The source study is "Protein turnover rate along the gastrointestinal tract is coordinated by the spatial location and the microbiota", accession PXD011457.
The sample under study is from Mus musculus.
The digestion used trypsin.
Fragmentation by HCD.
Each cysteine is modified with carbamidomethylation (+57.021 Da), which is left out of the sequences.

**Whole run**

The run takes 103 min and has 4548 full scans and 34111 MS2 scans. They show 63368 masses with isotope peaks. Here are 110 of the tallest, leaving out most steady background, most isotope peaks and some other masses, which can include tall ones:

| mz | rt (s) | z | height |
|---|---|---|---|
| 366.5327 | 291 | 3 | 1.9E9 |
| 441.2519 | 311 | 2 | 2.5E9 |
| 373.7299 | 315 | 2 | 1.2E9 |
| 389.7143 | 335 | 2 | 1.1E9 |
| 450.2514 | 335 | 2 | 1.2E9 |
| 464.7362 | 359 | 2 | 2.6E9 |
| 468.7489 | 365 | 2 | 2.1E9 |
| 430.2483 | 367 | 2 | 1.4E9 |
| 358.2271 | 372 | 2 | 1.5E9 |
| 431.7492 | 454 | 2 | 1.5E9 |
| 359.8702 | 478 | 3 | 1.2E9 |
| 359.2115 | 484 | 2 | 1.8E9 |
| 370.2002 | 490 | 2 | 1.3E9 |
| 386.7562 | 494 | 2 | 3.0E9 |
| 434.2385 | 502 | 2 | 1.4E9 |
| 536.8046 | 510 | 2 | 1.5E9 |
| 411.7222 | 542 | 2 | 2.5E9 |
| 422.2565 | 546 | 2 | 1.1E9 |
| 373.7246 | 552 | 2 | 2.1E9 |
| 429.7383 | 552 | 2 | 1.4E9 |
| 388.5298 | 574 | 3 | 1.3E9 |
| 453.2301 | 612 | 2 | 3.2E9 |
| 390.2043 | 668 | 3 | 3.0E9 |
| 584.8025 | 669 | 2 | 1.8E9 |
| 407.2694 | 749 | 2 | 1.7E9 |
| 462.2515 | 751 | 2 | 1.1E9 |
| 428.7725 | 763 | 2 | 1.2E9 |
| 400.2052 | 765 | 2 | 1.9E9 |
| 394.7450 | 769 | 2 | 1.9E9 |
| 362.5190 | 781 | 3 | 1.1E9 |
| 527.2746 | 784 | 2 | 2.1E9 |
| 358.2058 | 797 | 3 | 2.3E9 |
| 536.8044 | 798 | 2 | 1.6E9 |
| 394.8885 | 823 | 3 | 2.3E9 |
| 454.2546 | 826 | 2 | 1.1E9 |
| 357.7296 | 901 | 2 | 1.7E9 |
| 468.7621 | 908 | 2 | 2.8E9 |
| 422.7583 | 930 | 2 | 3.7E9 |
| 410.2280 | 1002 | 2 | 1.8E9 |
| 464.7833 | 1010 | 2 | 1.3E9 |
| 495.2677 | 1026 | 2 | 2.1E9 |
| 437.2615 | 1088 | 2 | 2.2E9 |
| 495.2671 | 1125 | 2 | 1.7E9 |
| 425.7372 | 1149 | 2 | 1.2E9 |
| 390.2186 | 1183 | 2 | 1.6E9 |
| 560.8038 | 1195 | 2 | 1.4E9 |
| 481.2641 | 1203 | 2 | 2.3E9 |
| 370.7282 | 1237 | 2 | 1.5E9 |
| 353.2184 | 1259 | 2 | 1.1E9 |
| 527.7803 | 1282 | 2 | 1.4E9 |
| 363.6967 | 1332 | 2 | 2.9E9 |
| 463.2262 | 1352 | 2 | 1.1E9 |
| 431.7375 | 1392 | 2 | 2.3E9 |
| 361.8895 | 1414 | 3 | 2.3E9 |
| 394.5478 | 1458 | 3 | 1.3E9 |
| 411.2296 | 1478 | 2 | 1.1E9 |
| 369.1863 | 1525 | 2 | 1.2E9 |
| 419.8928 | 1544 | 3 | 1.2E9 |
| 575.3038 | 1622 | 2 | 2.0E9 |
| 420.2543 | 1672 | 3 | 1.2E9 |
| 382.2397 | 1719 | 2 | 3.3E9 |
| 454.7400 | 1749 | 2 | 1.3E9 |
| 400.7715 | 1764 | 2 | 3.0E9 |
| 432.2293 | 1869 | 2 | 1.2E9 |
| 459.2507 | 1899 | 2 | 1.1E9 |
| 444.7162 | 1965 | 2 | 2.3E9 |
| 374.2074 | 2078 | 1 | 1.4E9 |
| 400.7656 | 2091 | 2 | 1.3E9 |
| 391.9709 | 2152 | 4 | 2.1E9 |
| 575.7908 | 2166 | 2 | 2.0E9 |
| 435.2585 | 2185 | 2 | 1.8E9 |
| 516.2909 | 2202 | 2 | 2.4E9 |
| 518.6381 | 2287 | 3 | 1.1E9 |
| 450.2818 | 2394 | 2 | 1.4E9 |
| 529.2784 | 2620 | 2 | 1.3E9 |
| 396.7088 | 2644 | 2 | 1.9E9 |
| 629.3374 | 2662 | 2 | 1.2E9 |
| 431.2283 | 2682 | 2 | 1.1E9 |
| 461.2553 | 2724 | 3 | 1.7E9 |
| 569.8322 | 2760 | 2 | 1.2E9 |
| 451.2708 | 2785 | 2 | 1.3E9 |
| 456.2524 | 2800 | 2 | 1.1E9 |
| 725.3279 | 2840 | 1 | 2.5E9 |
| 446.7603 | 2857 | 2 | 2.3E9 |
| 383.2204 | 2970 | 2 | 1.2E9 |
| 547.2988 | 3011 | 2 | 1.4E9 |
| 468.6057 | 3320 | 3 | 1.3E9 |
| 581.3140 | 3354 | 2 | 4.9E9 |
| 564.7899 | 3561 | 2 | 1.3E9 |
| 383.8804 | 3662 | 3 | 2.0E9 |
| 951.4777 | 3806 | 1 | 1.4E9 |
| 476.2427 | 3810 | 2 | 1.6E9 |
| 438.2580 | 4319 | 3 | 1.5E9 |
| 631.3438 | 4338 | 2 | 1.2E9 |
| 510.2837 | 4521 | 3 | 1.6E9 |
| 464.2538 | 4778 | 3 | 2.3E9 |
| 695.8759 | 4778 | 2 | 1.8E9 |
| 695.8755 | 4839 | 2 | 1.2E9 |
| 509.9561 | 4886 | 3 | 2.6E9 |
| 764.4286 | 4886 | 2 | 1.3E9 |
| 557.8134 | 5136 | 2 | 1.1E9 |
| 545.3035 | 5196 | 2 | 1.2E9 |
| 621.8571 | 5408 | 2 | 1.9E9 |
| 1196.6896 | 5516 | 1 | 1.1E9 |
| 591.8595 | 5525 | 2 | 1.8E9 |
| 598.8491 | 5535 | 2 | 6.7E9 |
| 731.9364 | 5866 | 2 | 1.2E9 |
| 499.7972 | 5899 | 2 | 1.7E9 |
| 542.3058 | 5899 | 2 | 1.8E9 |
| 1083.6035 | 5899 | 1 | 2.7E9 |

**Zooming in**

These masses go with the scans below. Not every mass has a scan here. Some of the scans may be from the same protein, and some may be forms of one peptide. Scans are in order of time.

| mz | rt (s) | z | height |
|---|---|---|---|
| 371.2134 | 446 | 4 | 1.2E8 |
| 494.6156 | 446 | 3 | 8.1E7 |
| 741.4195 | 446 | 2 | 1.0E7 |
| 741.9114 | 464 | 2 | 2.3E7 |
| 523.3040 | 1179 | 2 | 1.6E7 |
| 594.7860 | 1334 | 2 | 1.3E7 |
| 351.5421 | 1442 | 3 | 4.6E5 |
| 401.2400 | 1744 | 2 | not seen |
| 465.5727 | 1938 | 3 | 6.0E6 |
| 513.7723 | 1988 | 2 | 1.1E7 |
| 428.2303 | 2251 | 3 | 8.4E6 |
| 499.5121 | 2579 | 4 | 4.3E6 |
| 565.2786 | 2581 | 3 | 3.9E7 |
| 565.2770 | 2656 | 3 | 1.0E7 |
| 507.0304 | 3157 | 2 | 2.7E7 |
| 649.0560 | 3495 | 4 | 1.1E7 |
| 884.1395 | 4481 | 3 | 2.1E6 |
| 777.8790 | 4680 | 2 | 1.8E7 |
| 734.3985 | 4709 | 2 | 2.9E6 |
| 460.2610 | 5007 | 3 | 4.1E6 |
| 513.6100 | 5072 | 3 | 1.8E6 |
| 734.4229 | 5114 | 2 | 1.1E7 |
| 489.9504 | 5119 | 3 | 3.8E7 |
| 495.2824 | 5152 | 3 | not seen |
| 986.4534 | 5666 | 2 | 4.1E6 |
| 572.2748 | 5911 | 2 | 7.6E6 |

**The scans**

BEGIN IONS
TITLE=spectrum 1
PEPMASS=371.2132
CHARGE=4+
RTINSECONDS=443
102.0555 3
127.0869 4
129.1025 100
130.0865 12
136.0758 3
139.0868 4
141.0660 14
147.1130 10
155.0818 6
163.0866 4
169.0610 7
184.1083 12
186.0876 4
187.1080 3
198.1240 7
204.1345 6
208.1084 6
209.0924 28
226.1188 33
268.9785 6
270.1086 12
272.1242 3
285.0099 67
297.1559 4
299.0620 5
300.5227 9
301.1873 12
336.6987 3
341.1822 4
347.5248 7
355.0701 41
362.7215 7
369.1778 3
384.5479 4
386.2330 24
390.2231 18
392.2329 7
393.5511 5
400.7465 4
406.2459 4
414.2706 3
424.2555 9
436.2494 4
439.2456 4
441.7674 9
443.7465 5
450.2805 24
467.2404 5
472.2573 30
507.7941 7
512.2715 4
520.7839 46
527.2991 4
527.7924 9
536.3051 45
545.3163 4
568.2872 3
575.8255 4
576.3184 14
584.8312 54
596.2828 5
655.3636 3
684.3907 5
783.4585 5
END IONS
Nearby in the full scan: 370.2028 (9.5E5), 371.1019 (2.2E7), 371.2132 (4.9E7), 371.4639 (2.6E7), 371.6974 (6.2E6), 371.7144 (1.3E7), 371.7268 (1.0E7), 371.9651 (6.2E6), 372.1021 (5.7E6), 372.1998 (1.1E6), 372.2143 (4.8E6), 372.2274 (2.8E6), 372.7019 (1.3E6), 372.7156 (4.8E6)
Potential peptides:
- ANKPGDVVRARNGK - 99%
Source protein: Cytosol aminopeptidase (Lap3, Q9CPY7)
Assignments:
* 147.1130 = y1
* 204.1345 = y2
* 545.3163 = y5
* 400.7465 = y7^2
* 450.2805 = y8^2
* 300.5227 = y8^3
* 507.7941 = y9^2
* 536.3051 = y10^2
* 584.8312 = y11^2
* 390.2231 = y11^3
* 186.0876 = b2
* 129.1025 = y1-H2O
* 130.0865 = y1-NH3
* 187.1080 = y2-NH3
* 684.3907 = y6-NH3
* 783.4585 = y7-NH3
* 392.2329 = y7-NH3^2
* 441.7674 = y8-NH3^2
* 527.2991 = y10-H2O^2
* 527.7924 = y10-NH3^2
* 575.8255 = y11-H2O^2
* 576.3184 = y11-NH3^2
* 169.0610 = b2-NH3
* 297.1559 = b3-NH3
* 226.1188 = b5-NH3^2
* 270.1086 = int PGD
* 272.1242 = int GDV
* 369.1778 = int PGDV

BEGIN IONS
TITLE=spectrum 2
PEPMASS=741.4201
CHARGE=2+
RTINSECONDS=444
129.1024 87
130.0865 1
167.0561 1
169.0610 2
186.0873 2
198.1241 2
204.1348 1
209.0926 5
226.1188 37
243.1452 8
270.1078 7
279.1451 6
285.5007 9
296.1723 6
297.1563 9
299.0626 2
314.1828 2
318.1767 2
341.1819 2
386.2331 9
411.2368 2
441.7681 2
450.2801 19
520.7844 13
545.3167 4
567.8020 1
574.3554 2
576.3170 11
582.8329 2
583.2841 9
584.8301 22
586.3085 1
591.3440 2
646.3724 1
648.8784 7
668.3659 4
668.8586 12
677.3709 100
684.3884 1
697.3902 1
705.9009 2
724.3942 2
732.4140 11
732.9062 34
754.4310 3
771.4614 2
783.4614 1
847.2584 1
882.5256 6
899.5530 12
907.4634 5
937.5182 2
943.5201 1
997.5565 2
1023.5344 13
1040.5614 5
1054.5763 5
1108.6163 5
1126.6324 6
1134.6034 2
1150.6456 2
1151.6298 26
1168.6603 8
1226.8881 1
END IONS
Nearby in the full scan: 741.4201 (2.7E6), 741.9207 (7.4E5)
Same neutral mass as scan 1, at another charge and at about the same time. Shared peaks include that scan's b2, y2, y5, y8^2 and y11^2.
Potential peptides:
- ANKPGDVVRARNGK - 99%
Source protein: Cytosol aminopeptidase (Lap3, Q9CPY7)
Assignments:
* 204.1348 = y2
* 318.1767 = y3
* 545.3167 = y5
* 899.5530 = y8
* 450.2801 = y8^2
* 1168.6603 = y11
* 584.8301 = y11^2
* 648.8784 = y12^2
* 705.9009 = y13^2
* 186.0873 = b2
* 314.1828 = b3
* 411.2368 = b4
* 583.2841 = b6
* 937.5182 = b9
* 582.8329 = b11^2
* 668.3659 = b13^2
* 129.1024 = y1-H2O
* 130.0865 = y1-NH3
* 684.3884 = y6-NH3
* 783.4614 = y7-NH3
* 882.5256 = y8-NH3
* 441.7681 = y8-NH3^2
* 997.5565 = y9-NH3
* 1054.5763 = y10-NH3
* 1150.6456 = y11-H2O
* 1151.6298 = y11-NH3
* 576.3170 = y11-NH3^2
* 697.3902 = y13-NH3^2
* 169.0610 = b2-NH3
* 296.1723 = b3-H2O
* 297.1563 = b3-NH3
* 732.4140 = parent-H2O^2
* 732.9062 = parent-NH3^2
* 270.1078 = int PGD

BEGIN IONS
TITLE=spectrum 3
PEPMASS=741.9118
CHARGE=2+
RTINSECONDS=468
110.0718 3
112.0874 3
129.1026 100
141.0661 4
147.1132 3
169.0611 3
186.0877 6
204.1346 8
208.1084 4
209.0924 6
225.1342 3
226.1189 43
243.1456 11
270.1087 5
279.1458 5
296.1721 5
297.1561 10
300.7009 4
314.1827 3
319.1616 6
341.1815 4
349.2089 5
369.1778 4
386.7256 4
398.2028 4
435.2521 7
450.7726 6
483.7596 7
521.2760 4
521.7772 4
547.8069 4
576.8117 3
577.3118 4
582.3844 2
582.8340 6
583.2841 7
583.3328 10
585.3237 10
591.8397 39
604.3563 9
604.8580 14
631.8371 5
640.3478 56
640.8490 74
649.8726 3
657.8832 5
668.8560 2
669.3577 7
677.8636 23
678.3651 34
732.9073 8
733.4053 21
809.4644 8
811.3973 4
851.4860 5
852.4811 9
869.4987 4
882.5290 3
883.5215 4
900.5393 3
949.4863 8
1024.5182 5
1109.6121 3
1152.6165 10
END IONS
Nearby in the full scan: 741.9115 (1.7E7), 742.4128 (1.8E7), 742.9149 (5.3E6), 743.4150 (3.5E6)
Compared with scan 2, this peptide measures about 0.98 Da heavier. Recurring here: that scan's b2, b3, b6, b11^2 and y2. Shifted by that mass, divided by the ion's charge: that scan's b13^2 to 668.8560, y3 to 319.1616, y8 to 900.5393, y8^2 to 450.7726, y11^2 to 585.3237.
Potential peptides:
- ANKPGDVVRARN[Deamidated]GK - 80%
- anything else - 20%
Source protein: Cytosol aminopeptidase (Lap3, Q9CPY7), if the peptide is right
Assignments:
* 147.1132 = y1
* 204.1346 = y2
* 319.1616 = y3
* 900.5393 = y8
* 450.7726 = y8^2
* 585.3237 = y11^2
* 186.0877 = b2
* 314.1827 = b3
* 583.2841 = b6
* 582.8340 = b11^2
* 640.3478 = b12^2
* 668.8560 = b13^2
* 129.1026 = y1-H2O
* 1152.6165 = y11-NH3
* 576.8117 = y11-NH3^2
* 169.0611 = b2-NH3
* 296.1721 = b3-H2O
* 297.1561 = b3-NH3
* 631.8371 = b12-NH3^2
* 732.9073 = parent-H2O^2
* 733.4053 = parent-NH3^2
* 270.1087 = int PGD
* 369.1778 = int PGDV
* 398.2028 = int KPGD
* 112.0874 = imm(R-NH3)
* 577.3118 = y11-NH3^2 13C
* 640.8490 = b12^2 13C

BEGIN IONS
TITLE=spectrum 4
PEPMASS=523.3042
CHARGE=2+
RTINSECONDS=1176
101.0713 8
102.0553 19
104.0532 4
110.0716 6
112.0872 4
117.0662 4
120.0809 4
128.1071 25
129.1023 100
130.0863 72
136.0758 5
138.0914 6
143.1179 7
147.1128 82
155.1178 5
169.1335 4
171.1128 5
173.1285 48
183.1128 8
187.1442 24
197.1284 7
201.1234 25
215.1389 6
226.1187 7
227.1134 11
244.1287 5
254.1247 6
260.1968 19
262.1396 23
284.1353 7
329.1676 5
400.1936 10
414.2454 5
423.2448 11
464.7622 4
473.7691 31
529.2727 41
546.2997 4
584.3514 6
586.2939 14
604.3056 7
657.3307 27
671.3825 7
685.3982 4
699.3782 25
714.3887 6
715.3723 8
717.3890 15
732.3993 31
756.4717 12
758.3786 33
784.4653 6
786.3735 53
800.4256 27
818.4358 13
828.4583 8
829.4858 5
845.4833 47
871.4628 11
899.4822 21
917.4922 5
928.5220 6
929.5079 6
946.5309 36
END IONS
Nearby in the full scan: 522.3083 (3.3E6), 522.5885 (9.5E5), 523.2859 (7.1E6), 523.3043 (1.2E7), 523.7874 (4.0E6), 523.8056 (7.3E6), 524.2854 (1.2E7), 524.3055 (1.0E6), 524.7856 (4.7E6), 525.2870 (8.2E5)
Potential peptides:
- VTINRSLDK - 99%
Source protein: Phospholipase B-like 1 (Plbd1, Q8VCI0)
Assignments:
* 147.1128 = y1
* 262.1396 = y2
* 732.3993 = y6
* 845.4833 = y7
* 423.2448 = y7^2
* 946.5309 = y8
* 473.7691 = y8^2
* 201.1234 = b2
* 584.3514 = b5
* 671.3825 = b6
* 784.4653 = b7
* 129.1023 = y1-H2O
* 130.0863 = y1-NH3
* 244.1287 = y2-H2O
* 714.3887 = y6-H2O
* 715.3723 = y6-NH3
* 828.4583 = y7-NH3
* 928.5220 = y8-H2O
* 929.5079 = y8-NH3
* 464.7622 = y8-H2O^2
* 183.1128 = b2-H2O
* 173.1285 = a2
* 756.4717 = a7
* 187.1442 = int TI-CO
* 197.1284 = int TI-H2O
* 215.1389 = int TI
* 112.0872 = imm(R-NH3)

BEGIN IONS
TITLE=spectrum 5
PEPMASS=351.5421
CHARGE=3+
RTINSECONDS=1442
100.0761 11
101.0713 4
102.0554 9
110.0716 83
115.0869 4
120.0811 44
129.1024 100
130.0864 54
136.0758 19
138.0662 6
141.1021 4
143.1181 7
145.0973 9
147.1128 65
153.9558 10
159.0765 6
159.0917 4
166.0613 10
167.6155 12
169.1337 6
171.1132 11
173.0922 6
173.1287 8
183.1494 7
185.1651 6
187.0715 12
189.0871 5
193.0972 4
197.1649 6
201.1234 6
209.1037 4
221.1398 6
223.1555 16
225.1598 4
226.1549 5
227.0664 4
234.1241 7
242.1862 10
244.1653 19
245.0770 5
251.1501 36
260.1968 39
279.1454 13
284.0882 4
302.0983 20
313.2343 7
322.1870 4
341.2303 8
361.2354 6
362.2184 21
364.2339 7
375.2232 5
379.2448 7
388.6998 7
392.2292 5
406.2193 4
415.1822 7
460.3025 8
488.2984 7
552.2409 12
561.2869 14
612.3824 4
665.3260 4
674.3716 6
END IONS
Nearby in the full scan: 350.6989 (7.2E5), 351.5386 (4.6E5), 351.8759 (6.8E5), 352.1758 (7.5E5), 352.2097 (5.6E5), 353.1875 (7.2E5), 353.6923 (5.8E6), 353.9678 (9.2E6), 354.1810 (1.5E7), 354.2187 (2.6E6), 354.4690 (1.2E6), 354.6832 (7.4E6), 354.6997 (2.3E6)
Potential peptides:
- KIHLGEDLK - 90%
Assignments:
* 147.1128 = y1
* 260.1968 = y2
* 375.2232 = y3
* 561.2869 = y5
* 674.3716 = y6
* 406.2193 = y7^2
* 242.1862 = b2
* 379.2448 = b3
* 129.1024 = y1-H2O
* 130.0864 = y1-NH3
* 225.1598 = b2-NH3
* 361.2354 = b3-H2O
* 362.2184 = b3-NH3
* 388.6998 = b7-NH3^2
* 284.0882 = int GED-H2O
* 302.0983 = int GED
* 364.2339 = int IHL
* 415.1822 = int LGED
* 102.0554 = imm(E)
* 110.0716 = imm(H)

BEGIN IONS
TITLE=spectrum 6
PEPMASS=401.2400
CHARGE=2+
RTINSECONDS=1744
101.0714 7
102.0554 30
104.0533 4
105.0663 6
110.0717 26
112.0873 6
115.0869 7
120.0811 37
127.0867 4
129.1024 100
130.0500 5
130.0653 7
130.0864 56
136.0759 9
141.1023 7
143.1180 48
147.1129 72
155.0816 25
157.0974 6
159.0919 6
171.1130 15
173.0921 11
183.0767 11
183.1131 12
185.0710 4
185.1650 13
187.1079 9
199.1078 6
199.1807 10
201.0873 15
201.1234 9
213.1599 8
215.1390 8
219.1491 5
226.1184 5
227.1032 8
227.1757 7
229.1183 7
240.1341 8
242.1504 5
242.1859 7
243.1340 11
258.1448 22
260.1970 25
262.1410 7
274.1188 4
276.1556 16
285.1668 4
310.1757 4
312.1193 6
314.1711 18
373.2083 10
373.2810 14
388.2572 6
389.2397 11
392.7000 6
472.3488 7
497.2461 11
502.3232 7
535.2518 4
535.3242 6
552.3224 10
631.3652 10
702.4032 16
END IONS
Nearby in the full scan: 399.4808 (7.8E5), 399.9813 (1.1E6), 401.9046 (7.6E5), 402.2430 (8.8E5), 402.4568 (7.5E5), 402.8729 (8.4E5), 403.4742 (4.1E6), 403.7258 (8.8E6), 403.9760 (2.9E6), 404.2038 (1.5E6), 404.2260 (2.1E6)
Potential peptides:
- VAELLEK - 98%
Source protein: Protein FAM83H (Fam83h, Q148V8)
Assignments:
* 147.1129 = y1
* 276.1556 = y2
* 389.2397 = y3
* 502.3232 = y4
* 631.3652 = y5
* 702.4032 = y6
* 171.1130 = b2
* 129.1024 = y1-H2O
* 130.0864 = y1-NH3
* 258.1448 = y2-H2O
* 143.1180 = a2
* 314.1711 = int AEL
* 102.0554 = imm(E)

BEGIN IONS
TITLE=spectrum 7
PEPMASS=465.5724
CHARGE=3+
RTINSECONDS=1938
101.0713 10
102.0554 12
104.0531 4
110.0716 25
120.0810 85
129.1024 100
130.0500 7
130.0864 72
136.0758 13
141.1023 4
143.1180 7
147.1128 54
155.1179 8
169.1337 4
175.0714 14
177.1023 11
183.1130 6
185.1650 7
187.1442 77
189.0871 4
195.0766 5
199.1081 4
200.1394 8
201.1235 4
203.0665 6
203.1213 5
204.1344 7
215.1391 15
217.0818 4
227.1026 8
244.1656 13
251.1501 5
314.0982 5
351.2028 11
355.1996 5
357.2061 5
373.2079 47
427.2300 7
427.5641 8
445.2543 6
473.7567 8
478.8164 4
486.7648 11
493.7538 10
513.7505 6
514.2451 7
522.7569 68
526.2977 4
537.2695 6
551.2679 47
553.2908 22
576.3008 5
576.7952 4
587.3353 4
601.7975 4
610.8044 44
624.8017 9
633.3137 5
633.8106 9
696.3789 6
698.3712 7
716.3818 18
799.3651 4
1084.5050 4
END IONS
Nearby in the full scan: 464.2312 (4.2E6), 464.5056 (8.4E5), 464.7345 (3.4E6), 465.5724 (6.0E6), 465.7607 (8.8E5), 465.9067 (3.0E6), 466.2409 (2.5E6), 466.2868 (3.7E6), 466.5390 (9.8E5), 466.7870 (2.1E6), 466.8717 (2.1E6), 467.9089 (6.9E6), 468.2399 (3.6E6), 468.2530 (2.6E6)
Potential peptides:
- DSEARRTLDGFK - 90%
Source protein: Protein GPR107 (Gpr107, Q8BUV8)
Assignments:
* 147.1128 = y1
* 351.2028 = y3
* 427.2300 = y11^3
* 203.0665 = b2
* 522.7569 = b9^2
* 551.2679 = b10^2
* 624.8017 = b11^2
* 129.1024 = y1-H2O
* 130.0864 = y1-NH3
* 314.0982 = b3-H2O
* 799.3651 = b7-NH3
* 513.7505 = b9-H2O^2
* 514.2451 = b9-NH3^2
* 1084.5050 = b10-NH3
* 175.0714 = a2
* 102.0554 = imm(E)
* 120.0810 = imm(F)
* 427.5641 = y11^3 13C

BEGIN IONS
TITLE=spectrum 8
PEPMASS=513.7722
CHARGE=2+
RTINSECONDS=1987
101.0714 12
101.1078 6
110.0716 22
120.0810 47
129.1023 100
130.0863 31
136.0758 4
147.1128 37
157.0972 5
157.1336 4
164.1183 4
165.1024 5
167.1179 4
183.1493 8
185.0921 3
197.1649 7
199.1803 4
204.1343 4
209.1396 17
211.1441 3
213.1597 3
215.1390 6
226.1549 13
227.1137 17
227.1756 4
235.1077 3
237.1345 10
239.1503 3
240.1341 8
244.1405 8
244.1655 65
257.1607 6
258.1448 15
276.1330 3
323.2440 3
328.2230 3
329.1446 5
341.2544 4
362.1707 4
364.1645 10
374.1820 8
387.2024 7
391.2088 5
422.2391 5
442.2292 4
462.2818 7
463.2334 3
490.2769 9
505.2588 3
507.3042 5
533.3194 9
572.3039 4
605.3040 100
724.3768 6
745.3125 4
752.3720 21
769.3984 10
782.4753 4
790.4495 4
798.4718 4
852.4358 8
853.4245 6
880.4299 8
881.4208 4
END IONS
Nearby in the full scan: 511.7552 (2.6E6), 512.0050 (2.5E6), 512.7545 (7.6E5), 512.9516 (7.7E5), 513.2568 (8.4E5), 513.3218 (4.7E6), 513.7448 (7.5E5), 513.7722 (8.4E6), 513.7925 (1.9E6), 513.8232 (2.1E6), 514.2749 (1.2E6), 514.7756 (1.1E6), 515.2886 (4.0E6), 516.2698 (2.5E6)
Potential peptides:
- SRFVDFQK - 99%
Source protein: DNA replication licensing factor MCM6 (Mcm6, P97311)
Assignments:
* 147.1128 = y1
* 422.2391 = y3
* 244.1405 = b2
* 391.2088 = b3
* 490.2769 = b4
* 605.3040 = b5
* 752.3720 = b6
* 880.4299 = b7
* 129.1023 = y1-H2O
* 130.0863 = y1-NH3
* 257.1607 = y2-H2O
* 258.1448 = y2-NH3
* 227.1137 = b2-NH3
* 374.1820 = b3-NH3
* 462.2818 = a4
* 724.3768 = a6
* 852.4358 = a7
* 505.2588 = parent-NH3^2
* 276.1330 = int FQ
* 362.1707 = int FVD
* 101.0714 = imm(Q)
* 101.1078 = imm(K)
* 120.0810 = imm(F)

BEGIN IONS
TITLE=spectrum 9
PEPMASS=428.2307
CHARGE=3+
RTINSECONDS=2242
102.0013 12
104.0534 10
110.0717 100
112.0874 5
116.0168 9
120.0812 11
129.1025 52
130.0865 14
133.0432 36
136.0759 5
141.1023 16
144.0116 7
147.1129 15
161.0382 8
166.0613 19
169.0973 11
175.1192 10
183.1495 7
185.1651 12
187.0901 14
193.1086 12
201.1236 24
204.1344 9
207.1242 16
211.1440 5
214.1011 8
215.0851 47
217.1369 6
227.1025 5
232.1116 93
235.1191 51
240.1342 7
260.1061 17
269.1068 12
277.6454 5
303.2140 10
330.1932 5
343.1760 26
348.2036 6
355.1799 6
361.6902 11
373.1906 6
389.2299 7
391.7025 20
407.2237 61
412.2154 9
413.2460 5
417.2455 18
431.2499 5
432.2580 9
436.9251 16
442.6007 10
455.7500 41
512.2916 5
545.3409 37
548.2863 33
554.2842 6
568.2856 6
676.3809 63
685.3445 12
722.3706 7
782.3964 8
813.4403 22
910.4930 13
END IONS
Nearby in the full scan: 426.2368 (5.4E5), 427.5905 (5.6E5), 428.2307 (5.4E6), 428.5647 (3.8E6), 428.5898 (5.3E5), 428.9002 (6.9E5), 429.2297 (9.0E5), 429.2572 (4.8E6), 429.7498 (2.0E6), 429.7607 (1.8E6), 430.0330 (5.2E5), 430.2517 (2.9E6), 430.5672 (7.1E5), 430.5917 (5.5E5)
Potential peptides:
- CVLPHMIERK - 99%
Source protein: Dehydrogenase/reductase SDR family member 7 (Dhrs7, Q9CXR1)
Assignments:
* 147.1129 = y1
* 303.2140 = y2
* 432.2580 = y3
* 545.3409 = y4
* 676.3809 = y5
* 813.4403 = y6
* 407.2237 = y6^2
* 910.4930 = y7
* 455.7500 = y7^2
* 512.2916 = y8^2
* 260.1061 = b2
* 373.1906 = b3
* 129.1025 = y1-H2O
* 130.0865 = y1-NH3
* 355.1799 = b3-H2O
* 133.0432 = a1
* 232.1116 = a2
* 183.1495 = int LP-CO
* 207.1242 = int PH-CO
* 211.1440 = int LP
* 235.1191 = int PH
* 269.1068 = int HM
* 348.2036 = int LPH
* 104.0534 = imm(M)
* 110.0717 = imm(H)
* 112.0874 = imm(R-NH3)

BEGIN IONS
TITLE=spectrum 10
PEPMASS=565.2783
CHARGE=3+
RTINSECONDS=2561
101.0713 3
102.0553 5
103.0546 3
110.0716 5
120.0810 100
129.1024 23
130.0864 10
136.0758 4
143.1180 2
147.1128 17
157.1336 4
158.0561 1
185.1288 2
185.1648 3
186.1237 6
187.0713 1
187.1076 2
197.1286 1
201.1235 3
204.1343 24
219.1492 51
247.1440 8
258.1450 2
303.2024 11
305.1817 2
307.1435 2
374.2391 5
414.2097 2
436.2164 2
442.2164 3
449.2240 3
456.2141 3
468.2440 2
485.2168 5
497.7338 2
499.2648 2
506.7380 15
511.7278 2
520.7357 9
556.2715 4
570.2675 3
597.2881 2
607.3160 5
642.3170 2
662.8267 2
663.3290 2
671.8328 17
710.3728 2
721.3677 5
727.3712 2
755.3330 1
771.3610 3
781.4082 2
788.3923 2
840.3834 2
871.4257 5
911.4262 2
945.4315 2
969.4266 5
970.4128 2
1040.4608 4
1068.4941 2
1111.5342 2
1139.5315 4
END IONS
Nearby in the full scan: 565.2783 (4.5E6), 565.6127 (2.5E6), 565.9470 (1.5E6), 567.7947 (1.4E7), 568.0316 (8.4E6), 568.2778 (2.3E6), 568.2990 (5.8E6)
Potential peptides: no confident match

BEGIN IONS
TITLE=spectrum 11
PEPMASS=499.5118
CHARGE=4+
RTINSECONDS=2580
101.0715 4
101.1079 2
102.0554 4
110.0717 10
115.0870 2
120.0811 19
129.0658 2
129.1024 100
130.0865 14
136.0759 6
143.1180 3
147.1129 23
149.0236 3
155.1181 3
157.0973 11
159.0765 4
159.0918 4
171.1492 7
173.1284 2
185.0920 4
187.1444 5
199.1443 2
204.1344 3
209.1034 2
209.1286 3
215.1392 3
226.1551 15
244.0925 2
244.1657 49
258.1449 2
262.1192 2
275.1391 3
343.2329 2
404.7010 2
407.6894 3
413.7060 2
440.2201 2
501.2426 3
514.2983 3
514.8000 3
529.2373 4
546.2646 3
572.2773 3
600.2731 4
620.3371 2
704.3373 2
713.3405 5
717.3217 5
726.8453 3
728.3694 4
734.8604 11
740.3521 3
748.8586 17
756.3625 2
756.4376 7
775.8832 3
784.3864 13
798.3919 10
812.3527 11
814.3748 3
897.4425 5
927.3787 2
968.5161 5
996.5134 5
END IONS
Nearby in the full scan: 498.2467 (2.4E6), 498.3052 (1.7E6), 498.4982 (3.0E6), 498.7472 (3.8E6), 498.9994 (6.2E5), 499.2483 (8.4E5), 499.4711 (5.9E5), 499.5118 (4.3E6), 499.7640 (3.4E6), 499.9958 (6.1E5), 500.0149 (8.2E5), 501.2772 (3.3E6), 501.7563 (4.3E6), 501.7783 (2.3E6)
Potential peptides:
- GVNEREAPDDRLQTAVPK - 90%
Source protein: Caldesmon 1 (Cald1, E9QA15)
Assignments:
* 147.1129 = y1
* 244.1657 = y2
* 343.2329 = y3
* 514.2983 = y9^2
* 620.3371 = y11^2
* 157.0973 = b2
* 756.3625 = b7
* 130.0865 = y1-NH3
* 226.1551 = y2-H2O
* 129.1024 = a2
* 728.3694 = a7
* 244.0925 = int NE
* 529.2373 = int NERE
* 101.0715 = imm(Q)
* 101.1079 = imm(K)
* 102.0554 = imm(E)
* 514.8000 = y9^2 13C

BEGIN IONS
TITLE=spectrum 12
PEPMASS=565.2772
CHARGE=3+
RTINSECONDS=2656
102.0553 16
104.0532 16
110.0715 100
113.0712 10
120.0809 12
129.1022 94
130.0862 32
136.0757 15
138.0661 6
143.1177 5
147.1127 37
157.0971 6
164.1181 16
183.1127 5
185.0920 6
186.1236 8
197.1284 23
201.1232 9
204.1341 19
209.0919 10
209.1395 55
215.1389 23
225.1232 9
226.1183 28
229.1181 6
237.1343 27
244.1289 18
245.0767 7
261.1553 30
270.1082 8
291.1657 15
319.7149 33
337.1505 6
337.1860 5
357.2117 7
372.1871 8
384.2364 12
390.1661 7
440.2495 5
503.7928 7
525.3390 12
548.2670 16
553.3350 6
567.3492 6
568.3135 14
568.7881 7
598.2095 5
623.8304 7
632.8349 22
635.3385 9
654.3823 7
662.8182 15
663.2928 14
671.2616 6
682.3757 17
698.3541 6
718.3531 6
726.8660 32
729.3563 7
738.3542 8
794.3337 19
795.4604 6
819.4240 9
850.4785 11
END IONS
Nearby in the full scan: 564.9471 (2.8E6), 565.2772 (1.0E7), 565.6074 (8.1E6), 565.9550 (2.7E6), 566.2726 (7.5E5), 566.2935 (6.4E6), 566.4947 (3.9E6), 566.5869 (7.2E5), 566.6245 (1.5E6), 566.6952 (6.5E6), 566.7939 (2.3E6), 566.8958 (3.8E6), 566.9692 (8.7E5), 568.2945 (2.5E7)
Potential peptides: no confident match

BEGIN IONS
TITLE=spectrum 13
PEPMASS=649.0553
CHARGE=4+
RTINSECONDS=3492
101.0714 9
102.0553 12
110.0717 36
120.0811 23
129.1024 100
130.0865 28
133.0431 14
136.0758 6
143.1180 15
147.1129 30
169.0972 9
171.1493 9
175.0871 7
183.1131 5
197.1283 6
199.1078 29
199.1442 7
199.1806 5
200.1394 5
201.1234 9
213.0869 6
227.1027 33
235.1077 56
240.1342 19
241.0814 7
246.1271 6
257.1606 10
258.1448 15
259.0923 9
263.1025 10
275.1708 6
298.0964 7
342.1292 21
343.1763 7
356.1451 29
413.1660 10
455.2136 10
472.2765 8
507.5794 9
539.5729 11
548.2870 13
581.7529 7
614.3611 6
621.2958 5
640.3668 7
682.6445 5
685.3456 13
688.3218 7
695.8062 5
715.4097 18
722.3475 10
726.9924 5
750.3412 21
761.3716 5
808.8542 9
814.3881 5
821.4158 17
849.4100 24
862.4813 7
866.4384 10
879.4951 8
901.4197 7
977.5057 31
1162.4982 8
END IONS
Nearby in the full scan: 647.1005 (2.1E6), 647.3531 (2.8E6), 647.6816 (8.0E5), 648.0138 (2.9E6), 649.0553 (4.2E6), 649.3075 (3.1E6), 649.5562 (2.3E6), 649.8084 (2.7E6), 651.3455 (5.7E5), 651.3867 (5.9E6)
Potential peptides:
- DFTTREVKPEEVTCSEHCLQK - 99%
Source protein: Mitochondrial import inner membrane translocase subunit Tim9 (Timm9, Q9WV98)
Assignments:
* 147.1129 = y1
* 275.1708 = y2
* 548.2870 = y4
* 685.3456 = y5
* 343.1763 = y5^2
* 814.3881 = y6
* 901.4197 = y7
* 1162.4982 = y9
* 581.7529 = y9^2
* 695.8062 = y11^2
* 808.8542 = y13^2
* 539.5729 = y13^3
* 263.1025 = b2
* 621.2958 = b5
* 750.3412 = b6
* 849.4100 = b7
* 977.5057 = b8
* 682.6445 = b17^3
* 129.1024 = y1-H2O
* 130.0865 = y1-NH3
* 257.1606 = y2-H2O
* 258.1448 = y2-NH3
* 235.1077 = a2
* 722.3475 = a6
* 821.4158 = a7
* 183.1131 = int VT-H2O
* 199.1078 = int PE-CO
* 201.1234 = int VT
* 227.1027 = int PE
* 241.0814 = int EE-H2O
* 259.0923 = int EE
* 298.0964 = int HC
* 356.1451 = int PEE
* 455.2136 = int PEEV
* 101.0714 = imm(Q)
* 102.0553 = imm(E)
* 110.0717 = imm(H)
* 120.0811 = imm(F)
* 133.0431 = imm(C(cam))

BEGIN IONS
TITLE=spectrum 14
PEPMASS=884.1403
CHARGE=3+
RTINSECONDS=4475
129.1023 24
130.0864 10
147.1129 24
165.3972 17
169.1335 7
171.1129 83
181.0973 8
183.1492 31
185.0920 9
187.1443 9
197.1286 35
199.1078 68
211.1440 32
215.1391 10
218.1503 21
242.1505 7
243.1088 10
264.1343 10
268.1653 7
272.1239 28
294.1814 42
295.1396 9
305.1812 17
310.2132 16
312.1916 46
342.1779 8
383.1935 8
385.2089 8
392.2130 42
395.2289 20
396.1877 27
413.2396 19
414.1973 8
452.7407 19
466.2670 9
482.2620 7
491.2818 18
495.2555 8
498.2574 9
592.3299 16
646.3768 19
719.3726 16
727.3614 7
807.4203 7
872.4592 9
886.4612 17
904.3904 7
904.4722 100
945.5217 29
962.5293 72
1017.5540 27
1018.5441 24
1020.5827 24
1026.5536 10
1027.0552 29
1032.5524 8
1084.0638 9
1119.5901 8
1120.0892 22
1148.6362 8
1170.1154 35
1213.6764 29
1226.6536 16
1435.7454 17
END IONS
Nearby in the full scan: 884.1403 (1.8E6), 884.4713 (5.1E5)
Potential peptides:
- TPLTADQPPTRSTAPVLPTNTVSSAK - 99%
Source protein: Myocardin-related transcription factor B (Mrtfb, P59759)
Assignments:
* 147.1129 = y1
* 218.1503 = y2
* 305.1812 = y3
* 392.2130 = y4
* 491.2818 = y5
* 592.3299 = y6
* 807.4203 = y8
* 904.4722 = y9
* 452.7407 = y9^2
* 1017.5540 = y10
* 1213.6764 = y12
* 962.5293 = y19^2
* 1026.5536 = y20^2
* 1084.0638 = y21^2
* 1119.5901 = y22^2
* 1170.1154 = y23^2
* 1226.6536 = y24^2
* 199.1078 = b2
* 312.1916 = b3
* 413.2396 = b4
* 727.3614 = b7
* 719.3726 = b14^2
* 129.1023 = y1-H2O
* 130.0864 = y1-NH3
* 886.4612 = y9-H2O
* 181.0973 = b2-H2O
* 294.1814 = b3-H2O
* 395.2289 = b4-H2O
* 466.2670 = b5-H2O
* 171.1129 = a2
* 169.1335 = int PV-CO
* 183.1492 = int PL-CO
* 187.1443 = int LT-CO
* 197.1286 = int PV
* 211.1440 = int PL
* 215.1391 = int LT
* 268.1653 = int APV
* 310.2132 = int PVL
* 414.1973 = int PTNT
* 498.2574 = int PLTAD

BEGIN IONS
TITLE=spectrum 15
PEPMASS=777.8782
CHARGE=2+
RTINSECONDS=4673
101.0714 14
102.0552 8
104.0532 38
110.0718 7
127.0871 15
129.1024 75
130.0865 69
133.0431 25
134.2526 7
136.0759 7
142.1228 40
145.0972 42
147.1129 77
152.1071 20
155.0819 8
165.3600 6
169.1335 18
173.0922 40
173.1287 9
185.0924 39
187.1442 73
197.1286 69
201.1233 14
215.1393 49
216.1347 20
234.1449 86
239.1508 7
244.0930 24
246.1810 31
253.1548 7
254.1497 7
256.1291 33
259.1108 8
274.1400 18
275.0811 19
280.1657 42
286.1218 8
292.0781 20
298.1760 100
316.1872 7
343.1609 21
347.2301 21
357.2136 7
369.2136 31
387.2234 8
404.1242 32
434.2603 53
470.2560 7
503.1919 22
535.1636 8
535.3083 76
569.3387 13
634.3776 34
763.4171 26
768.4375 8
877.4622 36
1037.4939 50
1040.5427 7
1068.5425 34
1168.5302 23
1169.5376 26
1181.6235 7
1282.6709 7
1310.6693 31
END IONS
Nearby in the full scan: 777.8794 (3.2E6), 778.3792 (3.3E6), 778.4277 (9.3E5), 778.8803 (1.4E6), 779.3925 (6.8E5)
Potential peptides:
- LTTAMCNEVTSLSK - 99%
Source protein: Protein Noxp20 (Fam114a1, Q9D281)
Assignments:
* 147.1129 = y1
* 234.1449 = y2
* 347.2301 = y3
* 434.2603 = y4
* 535.3083 = y5
* 634.3776 = y6
* 763.4171 = y7
* 877.4622 = y8
* 1037.4939 = y9
* 1168.5302 = y10
* 215.1393 = b2
* 316.1872 = b3
* 387.2234 = b4
* 129.1024 = y1-H2O
* 130.0865 = y1-NH3
* 216.1347 = y2-H2O
* 197.1286 = b2-H2O
* 298.1760 = b3-H2O
* 369.2136 = b4-H2O
* 187.1442 = a2
* 145.0972 = int TA-CO
* 155.0819 = int TA-H2O
* 173.0922 = int TA
* 173.1287 = int VT-CO
* 201.1233 = int VT
* 244.0930 = int NE
* 256.1291 = int TTA-H2O
* 274.1400 = int TTA
* 275.0811 = int CN
* 292.0781 = int MC
* 343.1609 = int NEV
* 404.1242 = int CNE
* 503.1919 = int CNEV
* 535.1636 = int MCNE
* 102.0552 = imm(E)
* 104.0532 = imm(M)
* 133.0431 = imm(C(cam))
* 1169.5376 = y10 13C
Likely co-fragmented peptide: VRALEQANGELEVK/2 at m/z 778.43, with y2 246.1810, b5 569.3387, b7 768.4375, b10 1068.5425, b11 1181.6235, b12 1310.6693

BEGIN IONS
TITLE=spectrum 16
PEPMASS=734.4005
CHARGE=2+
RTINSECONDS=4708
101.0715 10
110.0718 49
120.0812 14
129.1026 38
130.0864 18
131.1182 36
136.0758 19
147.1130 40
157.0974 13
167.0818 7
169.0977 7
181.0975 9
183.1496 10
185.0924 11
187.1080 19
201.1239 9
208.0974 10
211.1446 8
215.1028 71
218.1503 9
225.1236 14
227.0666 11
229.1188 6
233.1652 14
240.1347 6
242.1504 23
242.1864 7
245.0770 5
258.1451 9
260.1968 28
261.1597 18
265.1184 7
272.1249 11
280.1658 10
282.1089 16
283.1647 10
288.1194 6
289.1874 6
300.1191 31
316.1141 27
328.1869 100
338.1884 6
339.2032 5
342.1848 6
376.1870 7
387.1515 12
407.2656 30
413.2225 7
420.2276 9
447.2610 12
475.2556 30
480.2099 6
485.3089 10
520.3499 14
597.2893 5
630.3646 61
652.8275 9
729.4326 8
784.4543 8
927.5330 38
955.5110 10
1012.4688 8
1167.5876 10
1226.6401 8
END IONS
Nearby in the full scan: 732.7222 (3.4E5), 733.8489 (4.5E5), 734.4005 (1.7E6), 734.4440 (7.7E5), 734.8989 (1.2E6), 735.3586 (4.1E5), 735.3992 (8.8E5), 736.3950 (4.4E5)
Potential peptides:
- LQPSDPTVPLMAAK - 99%
Source protein: Tetratricopeptide repeat protein 7A (Ttc7a, Q8BGB2)
Assignments:
* 147.1130 = y1
* 218.1503 = y2
* 289.1874 = y3
* 420.2276 = y4
* 630.3646 = y6
* 729.4326 = y7
* 927.5330 = y9
* 1226.6401 = y12
* 242.1504 = b2
* 339.2032 = b3
* 129.1026 = y1-H2O
* 130.0864 = y1-NH3
* 201.1239 = y2-NH3
* 225.1236 = b2-NH3
* 282.1089 = int PSD-H2O
* 300.1191 = int PSD
* 342.1848 = int PLM
* 413.2225 = int PLMA
* 597.2893 = int PSDPTV
* 101.0715 = imm(Q)

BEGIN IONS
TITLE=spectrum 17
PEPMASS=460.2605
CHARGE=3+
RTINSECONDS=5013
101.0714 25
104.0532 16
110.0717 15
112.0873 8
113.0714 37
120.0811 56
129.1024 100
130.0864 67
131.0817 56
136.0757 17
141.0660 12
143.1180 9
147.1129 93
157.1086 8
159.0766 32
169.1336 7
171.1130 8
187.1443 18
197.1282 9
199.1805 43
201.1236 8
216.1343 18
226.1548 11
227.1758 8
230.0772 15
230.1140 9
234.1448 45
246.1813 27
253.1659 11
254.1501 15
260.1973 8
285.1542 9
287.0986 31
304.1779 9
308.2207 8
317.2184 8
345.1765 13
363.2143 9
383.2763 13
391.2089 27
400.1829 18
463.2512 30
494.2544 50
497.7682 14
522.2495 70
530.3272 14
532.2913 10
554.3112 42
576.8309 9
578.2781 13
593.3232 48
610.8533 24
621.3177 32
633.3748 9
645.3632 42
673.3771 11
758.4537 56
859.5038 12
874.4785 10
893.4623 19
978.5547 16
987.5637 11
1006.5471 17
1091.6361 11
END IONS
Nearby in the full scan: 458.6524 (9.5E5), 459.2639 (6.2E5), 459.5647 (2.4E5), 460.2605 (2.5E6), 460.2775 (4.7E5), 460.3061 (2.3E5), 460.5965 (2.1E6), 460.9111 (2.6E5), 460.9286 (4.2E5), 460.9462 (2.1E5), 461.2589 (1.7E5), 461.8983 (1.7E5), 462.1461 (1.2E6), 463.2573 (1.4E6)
Potential peptides:
- GTLIRLFDTQSK - 99%
Source protein: WD repeat domain phosphoinositide-interacting protein 4 (Wdr45, Q91VM3)
Assignments:
* 147.1129 = y1
* 234.1448 = y2
* 463.2512 = y4
* 578.2781 = y5
* 497.7682 = y8^2
* 554.3112 = y9^2
* 610.8533 = y10^2
* 159.0766 = b2
* 129.1024 = y1-H2O
* 130.0864 = y1-NH3
* 216.1343 = y2-H2O
* 345.1765 = y3-NH3
* 141.0660 = b2-H2O
* 254.1501 = b3-H2O
* 131.0817 = a2
* 383.2763 = int LIR
* 532.2913 = int RLFD
* 101.0714 = imm(Q)
* 112.0873 = imm(R-NH3)
* 120.0811 = imm(F)

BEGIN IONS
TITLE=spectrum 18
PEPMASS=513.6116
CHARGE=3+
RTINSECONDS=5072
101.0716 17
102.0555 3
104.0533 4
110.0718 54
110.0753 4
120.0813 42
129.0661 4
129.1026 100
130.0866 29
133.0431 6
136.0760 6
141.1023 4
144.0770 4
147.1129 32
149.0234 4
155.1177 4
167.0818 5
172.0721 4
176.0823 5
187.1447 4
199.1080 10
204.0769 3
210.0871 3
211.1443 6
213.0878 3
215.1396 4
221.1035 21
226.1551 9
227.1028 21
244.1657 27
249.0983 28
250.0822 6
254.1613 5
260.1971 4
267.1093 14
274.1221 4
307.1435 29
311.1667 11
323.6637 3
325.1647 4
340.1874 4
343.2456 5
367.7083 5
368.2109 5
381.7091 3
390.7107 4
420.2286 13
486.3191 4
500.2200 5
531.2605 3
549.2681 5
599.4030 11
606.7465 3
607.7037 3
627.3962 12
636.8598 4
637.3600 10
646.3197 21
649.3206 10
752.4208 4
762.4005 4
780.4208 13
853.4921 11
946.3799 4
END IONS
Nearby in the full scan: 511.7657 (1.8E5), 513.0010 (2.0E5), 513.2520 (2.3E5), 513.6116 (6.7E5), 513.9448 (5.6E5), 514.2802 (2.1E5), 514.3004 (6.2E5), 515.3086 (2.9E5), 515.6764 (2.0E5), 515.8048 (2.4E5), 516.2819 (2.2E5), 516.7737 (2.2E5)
Potential peptides:
- EHPRFLIPELCK - 99%
Source protein: Methylthioribulose-1-phosphate dehydratase (Apip, Q9WVQ5)
Assignments:
* 147.1129 = y1
* 307.1435 = y2
* 420.2286 = y3
* 549.2681 = y4
* 646.3197 = y5
* 323.6637 = y5^2
* 636.8598 = y10^2
* 267.1093 = b2
* 780.4208 = b6
* 390.7107 = b6^2
* 129.1026 = y1-H2O
* 130.0866 = y1-NH3
* 531.2605 = y4-H2O
* 249.0983 = b2-H2O
* 649.3206 = b5-H2O
* 325.1647 = b5-H2O^2
* 762.4005 = b6-H2O
* 381.7091 = b6-H2O^2
* 102.0555 = a1
* 752.4208 = a6
* 199.1080 = int PE-CO
* 211.1443 = int IP
* 227.1028 = int PE
* 254.1613 = int PR
* 274.1221 = int LC
* 340.1874 = int IPE
* 500.2200 = int PELC
* 627.3962 = int PRFLI
* 110.0718 = imm(H)
* 120.0813 = imm(F)
* 133.0431 = imm(C(cam))

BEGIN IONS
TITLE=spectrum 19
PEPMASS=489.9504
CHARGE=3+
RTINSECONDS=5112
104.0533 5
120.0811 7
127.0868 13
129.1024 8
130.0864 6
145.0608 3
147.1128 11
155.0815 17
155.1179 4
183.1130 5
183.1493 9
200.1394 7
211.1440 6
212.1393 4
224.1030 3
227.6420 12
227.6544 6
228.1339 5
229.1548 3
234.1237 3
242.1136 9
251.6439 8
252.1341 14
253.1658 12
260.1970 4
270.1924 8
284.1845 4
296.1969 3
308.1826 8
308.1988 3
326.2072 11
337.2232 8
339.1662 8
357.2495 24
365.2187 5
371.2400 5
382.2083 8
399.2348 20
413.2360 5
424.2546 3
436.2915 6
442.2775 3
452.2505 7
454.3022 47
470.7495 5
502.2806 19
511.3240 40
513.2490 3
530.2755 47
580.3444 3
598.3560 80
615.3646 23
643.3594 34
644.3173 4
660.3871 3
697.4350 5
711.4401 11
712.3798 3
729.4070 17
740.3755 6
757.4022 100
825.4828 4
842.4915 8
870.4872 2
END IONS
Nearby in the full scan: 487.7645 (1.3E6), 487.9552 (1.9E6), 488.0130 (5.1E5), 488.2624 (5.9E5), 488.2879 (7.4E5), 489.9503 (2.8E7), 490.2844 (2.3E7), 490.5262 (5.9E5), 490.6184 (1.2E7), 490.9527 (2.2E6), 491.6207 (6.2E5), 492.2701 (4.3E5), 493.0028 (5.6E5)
Potential peptides:
- LREMLNISGPPLK - 99%
Source protein: Cytosol aminopeptidase (Lap3, Q9CPY7)
Assignments:
* 147.1128 = y1
* 260.1970 = y2
* 357.2495 = y3
* 454.3022 = y4
* 227.6544 = y4^2
* 511.3240 = y5
* 598.3560 = y6
* 711.4401 = y7
* 825.4828 = y8
* 270.1924 = b2
* 399.2348 = b3
* 530.2755 = b4
* 643.3594 = b5
* 757.4022 = b6
* 870.4872 = b7
* 129.1024 = y1-H2O
* 130.0864 = y1-NH3
* 436.2915 = y4-H2O
* 580.3444 = y6-H2O
* 253.1658 = b2-NH3
* 127.0868 = b2-NH3^2
* 382.2083 = b3-NH3
* 513.2490 = b4-NH3
* 740.3755 = b6-NH3
* 470.7495 = b8-NH3^2
* 371.2400 = a3
* 502.2806 = a4
* 615.3646 = a5
* 729.4070 = a6
* 842.4915 = a7
* 145.0608 = int SG
* 155.0815 = int GP
* 183.1493 = int PL-CO
* 200.1394 = int LN-CO
* 211.1440 = int PL
* 224.1030 = int SGP-H2O
* 228.1339 = int LN
* 242.1136 = int SGP
* 252.1341 = int GPP
* 308.1988 = int PPL
* 339.1662 = int SGPP
* 365.2187 = int GPPL
* 104.0533 = imm(M)

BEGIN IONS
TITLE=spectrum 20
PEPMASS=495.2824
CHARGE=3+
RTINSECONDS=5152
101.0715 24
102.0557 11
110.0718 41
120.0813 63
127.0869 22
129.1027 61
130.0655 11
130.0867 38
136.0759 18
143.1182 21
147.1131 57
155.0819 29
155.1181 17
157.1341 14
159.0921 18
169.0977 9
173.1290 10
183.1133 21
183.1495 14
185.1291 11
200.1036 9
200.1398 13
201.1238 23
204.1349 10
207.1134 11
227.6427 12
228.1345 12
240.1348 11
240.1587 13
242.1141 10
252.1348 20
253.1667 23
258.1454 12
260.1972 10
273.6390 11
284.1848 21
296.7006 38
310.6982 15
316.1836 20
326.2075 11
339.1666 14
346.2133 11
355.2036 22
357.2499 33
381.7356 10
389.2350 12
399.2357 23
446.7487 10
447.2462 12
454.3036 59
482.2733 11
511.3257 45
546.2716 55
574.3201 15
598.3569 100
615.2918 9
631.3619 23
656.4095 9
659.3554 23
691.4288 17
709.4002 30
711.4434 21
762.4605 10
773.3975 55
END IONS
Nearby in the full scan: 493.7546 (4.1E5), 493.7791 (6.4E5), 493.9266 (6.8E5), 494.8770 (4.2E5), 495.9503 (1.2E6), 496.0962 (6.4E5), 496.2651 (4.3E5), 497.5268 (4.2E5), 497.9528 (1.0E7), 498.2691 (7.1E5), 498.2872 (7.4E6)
Against scan 19, the neutral mass is about 16.00 Da heavier. The peaks in common include that scan's b3, y1, y2, y3, y4, y5, y6 and y7. Moved by the same mass: scan 19's b4 to 546.2716, b5 to 659.3554, b6 to 773.3975.
Potential peptides:
- LREM[Oxidation]LNISGPPLK - 99%
Source protein: Cytosol aminopeptidase (Lap3, Q9CPY7)
Assignments:
* 147.1131 = y1
* 260.1972 = y2
* 357.2499 = y3
* 454.3036 = y4
* 511.3257 = y5
* 598.3569 = y6
* 711.4434 = y7
* 399.2357 = b3
* 546.2716 = b4
* 273.6390 = b4^2
* 659.3554 = b5
* 773.3975 = b6
* 129.1027 = y1-H2O
* 130.0867 = y1-NH3
* 253.1667 = b2-NH3
* 127.0869 = b2-NH3^2
* 482.2733 = b4-CH4SO
* 709.4002 = b6-CH4SO
* 631.3619 = a5
* 240.1348 = int ISG-H2O
* 242.1141 = int SGP
* 252.1348 = int GPP
* 258.1454 = int ISG
* 339.1666 = int SGPP
* 102.0557 = imm(E)

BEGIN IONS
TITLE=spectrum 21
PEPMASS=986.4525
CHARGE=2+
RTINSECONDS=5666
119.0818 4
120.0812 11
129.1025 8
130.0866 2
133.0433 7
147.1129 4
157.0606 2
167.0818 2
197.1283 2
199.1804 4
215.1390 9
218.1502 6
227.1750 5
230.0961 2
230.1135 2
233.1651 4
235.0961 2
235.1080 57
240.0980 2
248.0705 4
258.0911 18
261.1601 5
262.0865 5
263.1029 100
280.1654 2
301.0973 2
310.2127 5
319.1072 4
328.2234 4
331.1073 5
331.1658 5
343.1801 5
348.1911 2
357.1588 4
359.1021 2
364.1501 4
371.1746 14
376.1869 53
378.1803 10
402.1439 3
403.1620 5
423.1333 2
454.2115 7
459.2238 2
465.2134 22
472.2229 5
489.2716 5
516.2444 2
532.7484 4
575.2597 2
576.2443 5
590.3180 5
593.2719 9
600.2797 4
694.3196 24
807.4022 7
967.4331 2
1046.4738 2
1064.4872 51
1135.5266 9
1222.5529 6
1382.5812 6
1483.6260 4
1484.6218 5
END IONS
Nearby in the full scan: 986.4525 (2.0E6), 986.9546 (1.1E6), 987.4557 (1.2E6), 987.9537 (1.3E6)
Potential peptides:
- DFLLTCSAPCITQSCAK - 99%
Source protein: Calcium/manganese antiporter SLC30A10 (Slc30a10, Q3UVU3)
Assignments:
* 147.1129 = y1
* 218.1502 = y2
* 378.1803 = y3
* 465.2134 = y4
* 593.2719 = y5
* 694.3196 = y6
* 807.4022 = y7
* 967.4331 = y8
* 1064.4872 = y9
* 532.7484 = y9^2
* 1135.5266 = y10
* 1222.5529 = y11
* 1382.5812 = y12
* 1483.6260 = y13
* 263.1029 = b2
* 376.1869 = b3
* 489.2716 = b4
* 590.3180 = b5
* 129.1025 = y1-H2O
* 130.0866 = y1-NH3
* 575.2597 = y5-H2O
* 576.2443 = y5-NH3
* 1046.4738 = y9-H2O
* 235.1080 = a2
* 348.1911 = a3
* 197.1283 = int LT-H2O
* 199.1804 = int LL-CO
* 215.1390 = int LT
* 227.1750 = int LL
* 230.0961 = int PC-CO
* 230.1135 = int TQ
* 233.1651 = int FL-CO
* 248.0705 = int CS
* 258.0911 = int PC
* 261.1601 = int FL
* 262.0865 = int TC
* 301.0973 = int CSA-H2O
* 310.2127 = int LLT-H2O
* 319.1072 = int CSA
* 328.2234 = int LLT
* 371.1746 = int PCI
* 472.2229 = int PCIT
* 600.2797 = int PCITQ
* 120.0812 = imm(F)
* 133.0433 = imm(C(cam))
* 1484.6218 = y13 13C

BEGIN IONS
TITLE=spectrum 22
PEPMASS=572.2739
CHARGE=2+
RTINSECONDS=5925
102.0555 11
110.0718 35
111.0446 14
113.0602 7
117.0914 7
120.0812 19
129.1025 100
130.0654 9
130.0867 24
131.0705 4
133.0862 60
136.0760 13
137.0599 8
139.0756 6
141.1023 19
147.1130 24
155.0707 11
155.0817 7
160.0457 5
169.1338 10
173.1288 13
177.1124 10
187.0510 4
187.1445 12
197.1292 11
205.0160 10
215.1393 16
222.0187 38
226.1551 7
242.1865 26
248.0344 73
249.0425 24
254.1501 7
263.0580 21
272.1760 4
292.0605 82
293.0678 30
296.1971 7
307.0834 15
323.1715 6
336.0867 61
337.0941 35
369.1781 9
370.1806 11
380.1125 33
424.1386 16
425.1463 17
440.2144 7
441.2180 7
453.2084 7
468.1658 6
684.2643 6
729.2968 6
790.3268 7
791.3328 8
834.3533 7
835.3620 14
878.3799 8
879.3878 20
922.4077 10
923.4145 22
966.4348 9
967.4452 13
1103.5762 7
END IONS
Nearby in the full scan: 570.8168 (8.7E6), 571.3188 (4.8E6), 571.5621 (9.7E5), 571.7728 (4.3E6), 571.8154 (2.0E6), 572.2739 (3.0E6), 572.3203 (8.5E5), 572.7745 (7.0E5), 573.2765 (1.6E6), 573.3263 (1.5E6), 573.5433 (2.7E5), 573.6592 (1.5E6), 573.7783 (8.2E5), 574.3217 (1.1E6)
Potential peptides: none found

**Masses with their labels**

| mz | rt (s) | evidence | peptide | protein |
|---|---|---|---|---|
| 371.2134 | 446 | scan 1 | ANKPGDVVRARNGK | Lap3 |
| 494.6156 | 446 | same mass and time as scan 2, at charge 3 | ANKPGDVVRARNGK | Lap3 |
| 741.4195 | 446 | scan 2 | ANKPGDVVRARNGK | Lap3 |
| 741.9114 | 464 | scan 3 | ANKPGDVVRARN[Deamidated]GK (uncertain) | Lap3, if the peptide is right |
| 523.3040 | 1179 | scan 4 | VTINRSLDK | Plbd1 |
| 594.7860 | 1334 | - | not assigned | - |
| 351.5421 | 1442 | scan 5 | KIHLGEDLK | - |
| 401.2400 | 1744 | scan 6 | VAELLEK | Fam83h |
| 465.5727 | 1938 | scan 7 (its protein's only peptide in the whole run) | DSEARRTLDGFK | Gpr107 (rests on one peptide) |
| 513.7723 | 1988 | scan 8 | SRFVDFQK | Mcm6 |
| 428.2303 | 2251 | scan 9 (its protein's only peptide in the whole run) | CVLPHMIERK | Dhrs7 (rests on one peptide) |
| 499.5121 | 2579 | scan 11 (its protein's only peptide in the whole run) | GVNEREAPDDRLQTAVPK | Cald1 (rests on one peptide) |
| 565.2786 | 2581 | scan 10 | not assigned | - |
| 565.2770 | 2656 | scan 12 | not assigned | - |
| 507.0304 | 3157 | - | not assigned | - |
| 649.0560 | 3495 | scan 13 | DFTTREVKPEEVTCSEHCLQK | Timm9 |
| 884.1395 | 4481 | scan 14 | TPLTADQPPTRSTAPVLPTNTVSSAK | Mrtfb |
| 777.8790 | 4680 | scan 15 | LTTAMCNEVTSLSK | Fam114a1 |
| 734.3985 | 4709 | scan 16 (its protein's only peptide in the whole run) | LQPSDPTVPLMAAK | Ttc7a (rests on one peptide) |
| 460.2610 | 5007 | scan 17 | GTLIRLFDTQSK | Wdr45 |
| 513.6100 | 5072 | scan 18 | EHPRFLIPELCK | Apip |
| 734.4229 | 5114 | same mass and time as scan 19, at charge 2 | LREMLNISGPPLK | Lap3 |
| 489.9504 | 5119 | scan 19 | LREMLNISGPPLK | Lap3 |
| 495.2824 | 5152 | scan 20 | LREM[Oxidation]LNISGPPLK | Lap3 |
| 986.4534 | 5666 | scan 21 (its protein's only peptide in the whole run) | DFLLTCSAPCITQSCAK | Slc30a10 (rests on one peptide) |
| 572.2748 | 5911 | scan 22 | not assigned | - |

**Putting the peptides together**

- Scans 1, 2, 19 and 20: 2 peptides of Cytosol aminopeptidase (Lap3, Q9CPY7). These scans cover residues 67-79 and 343-356 of its 519 residues. Scan 3 may belong here too.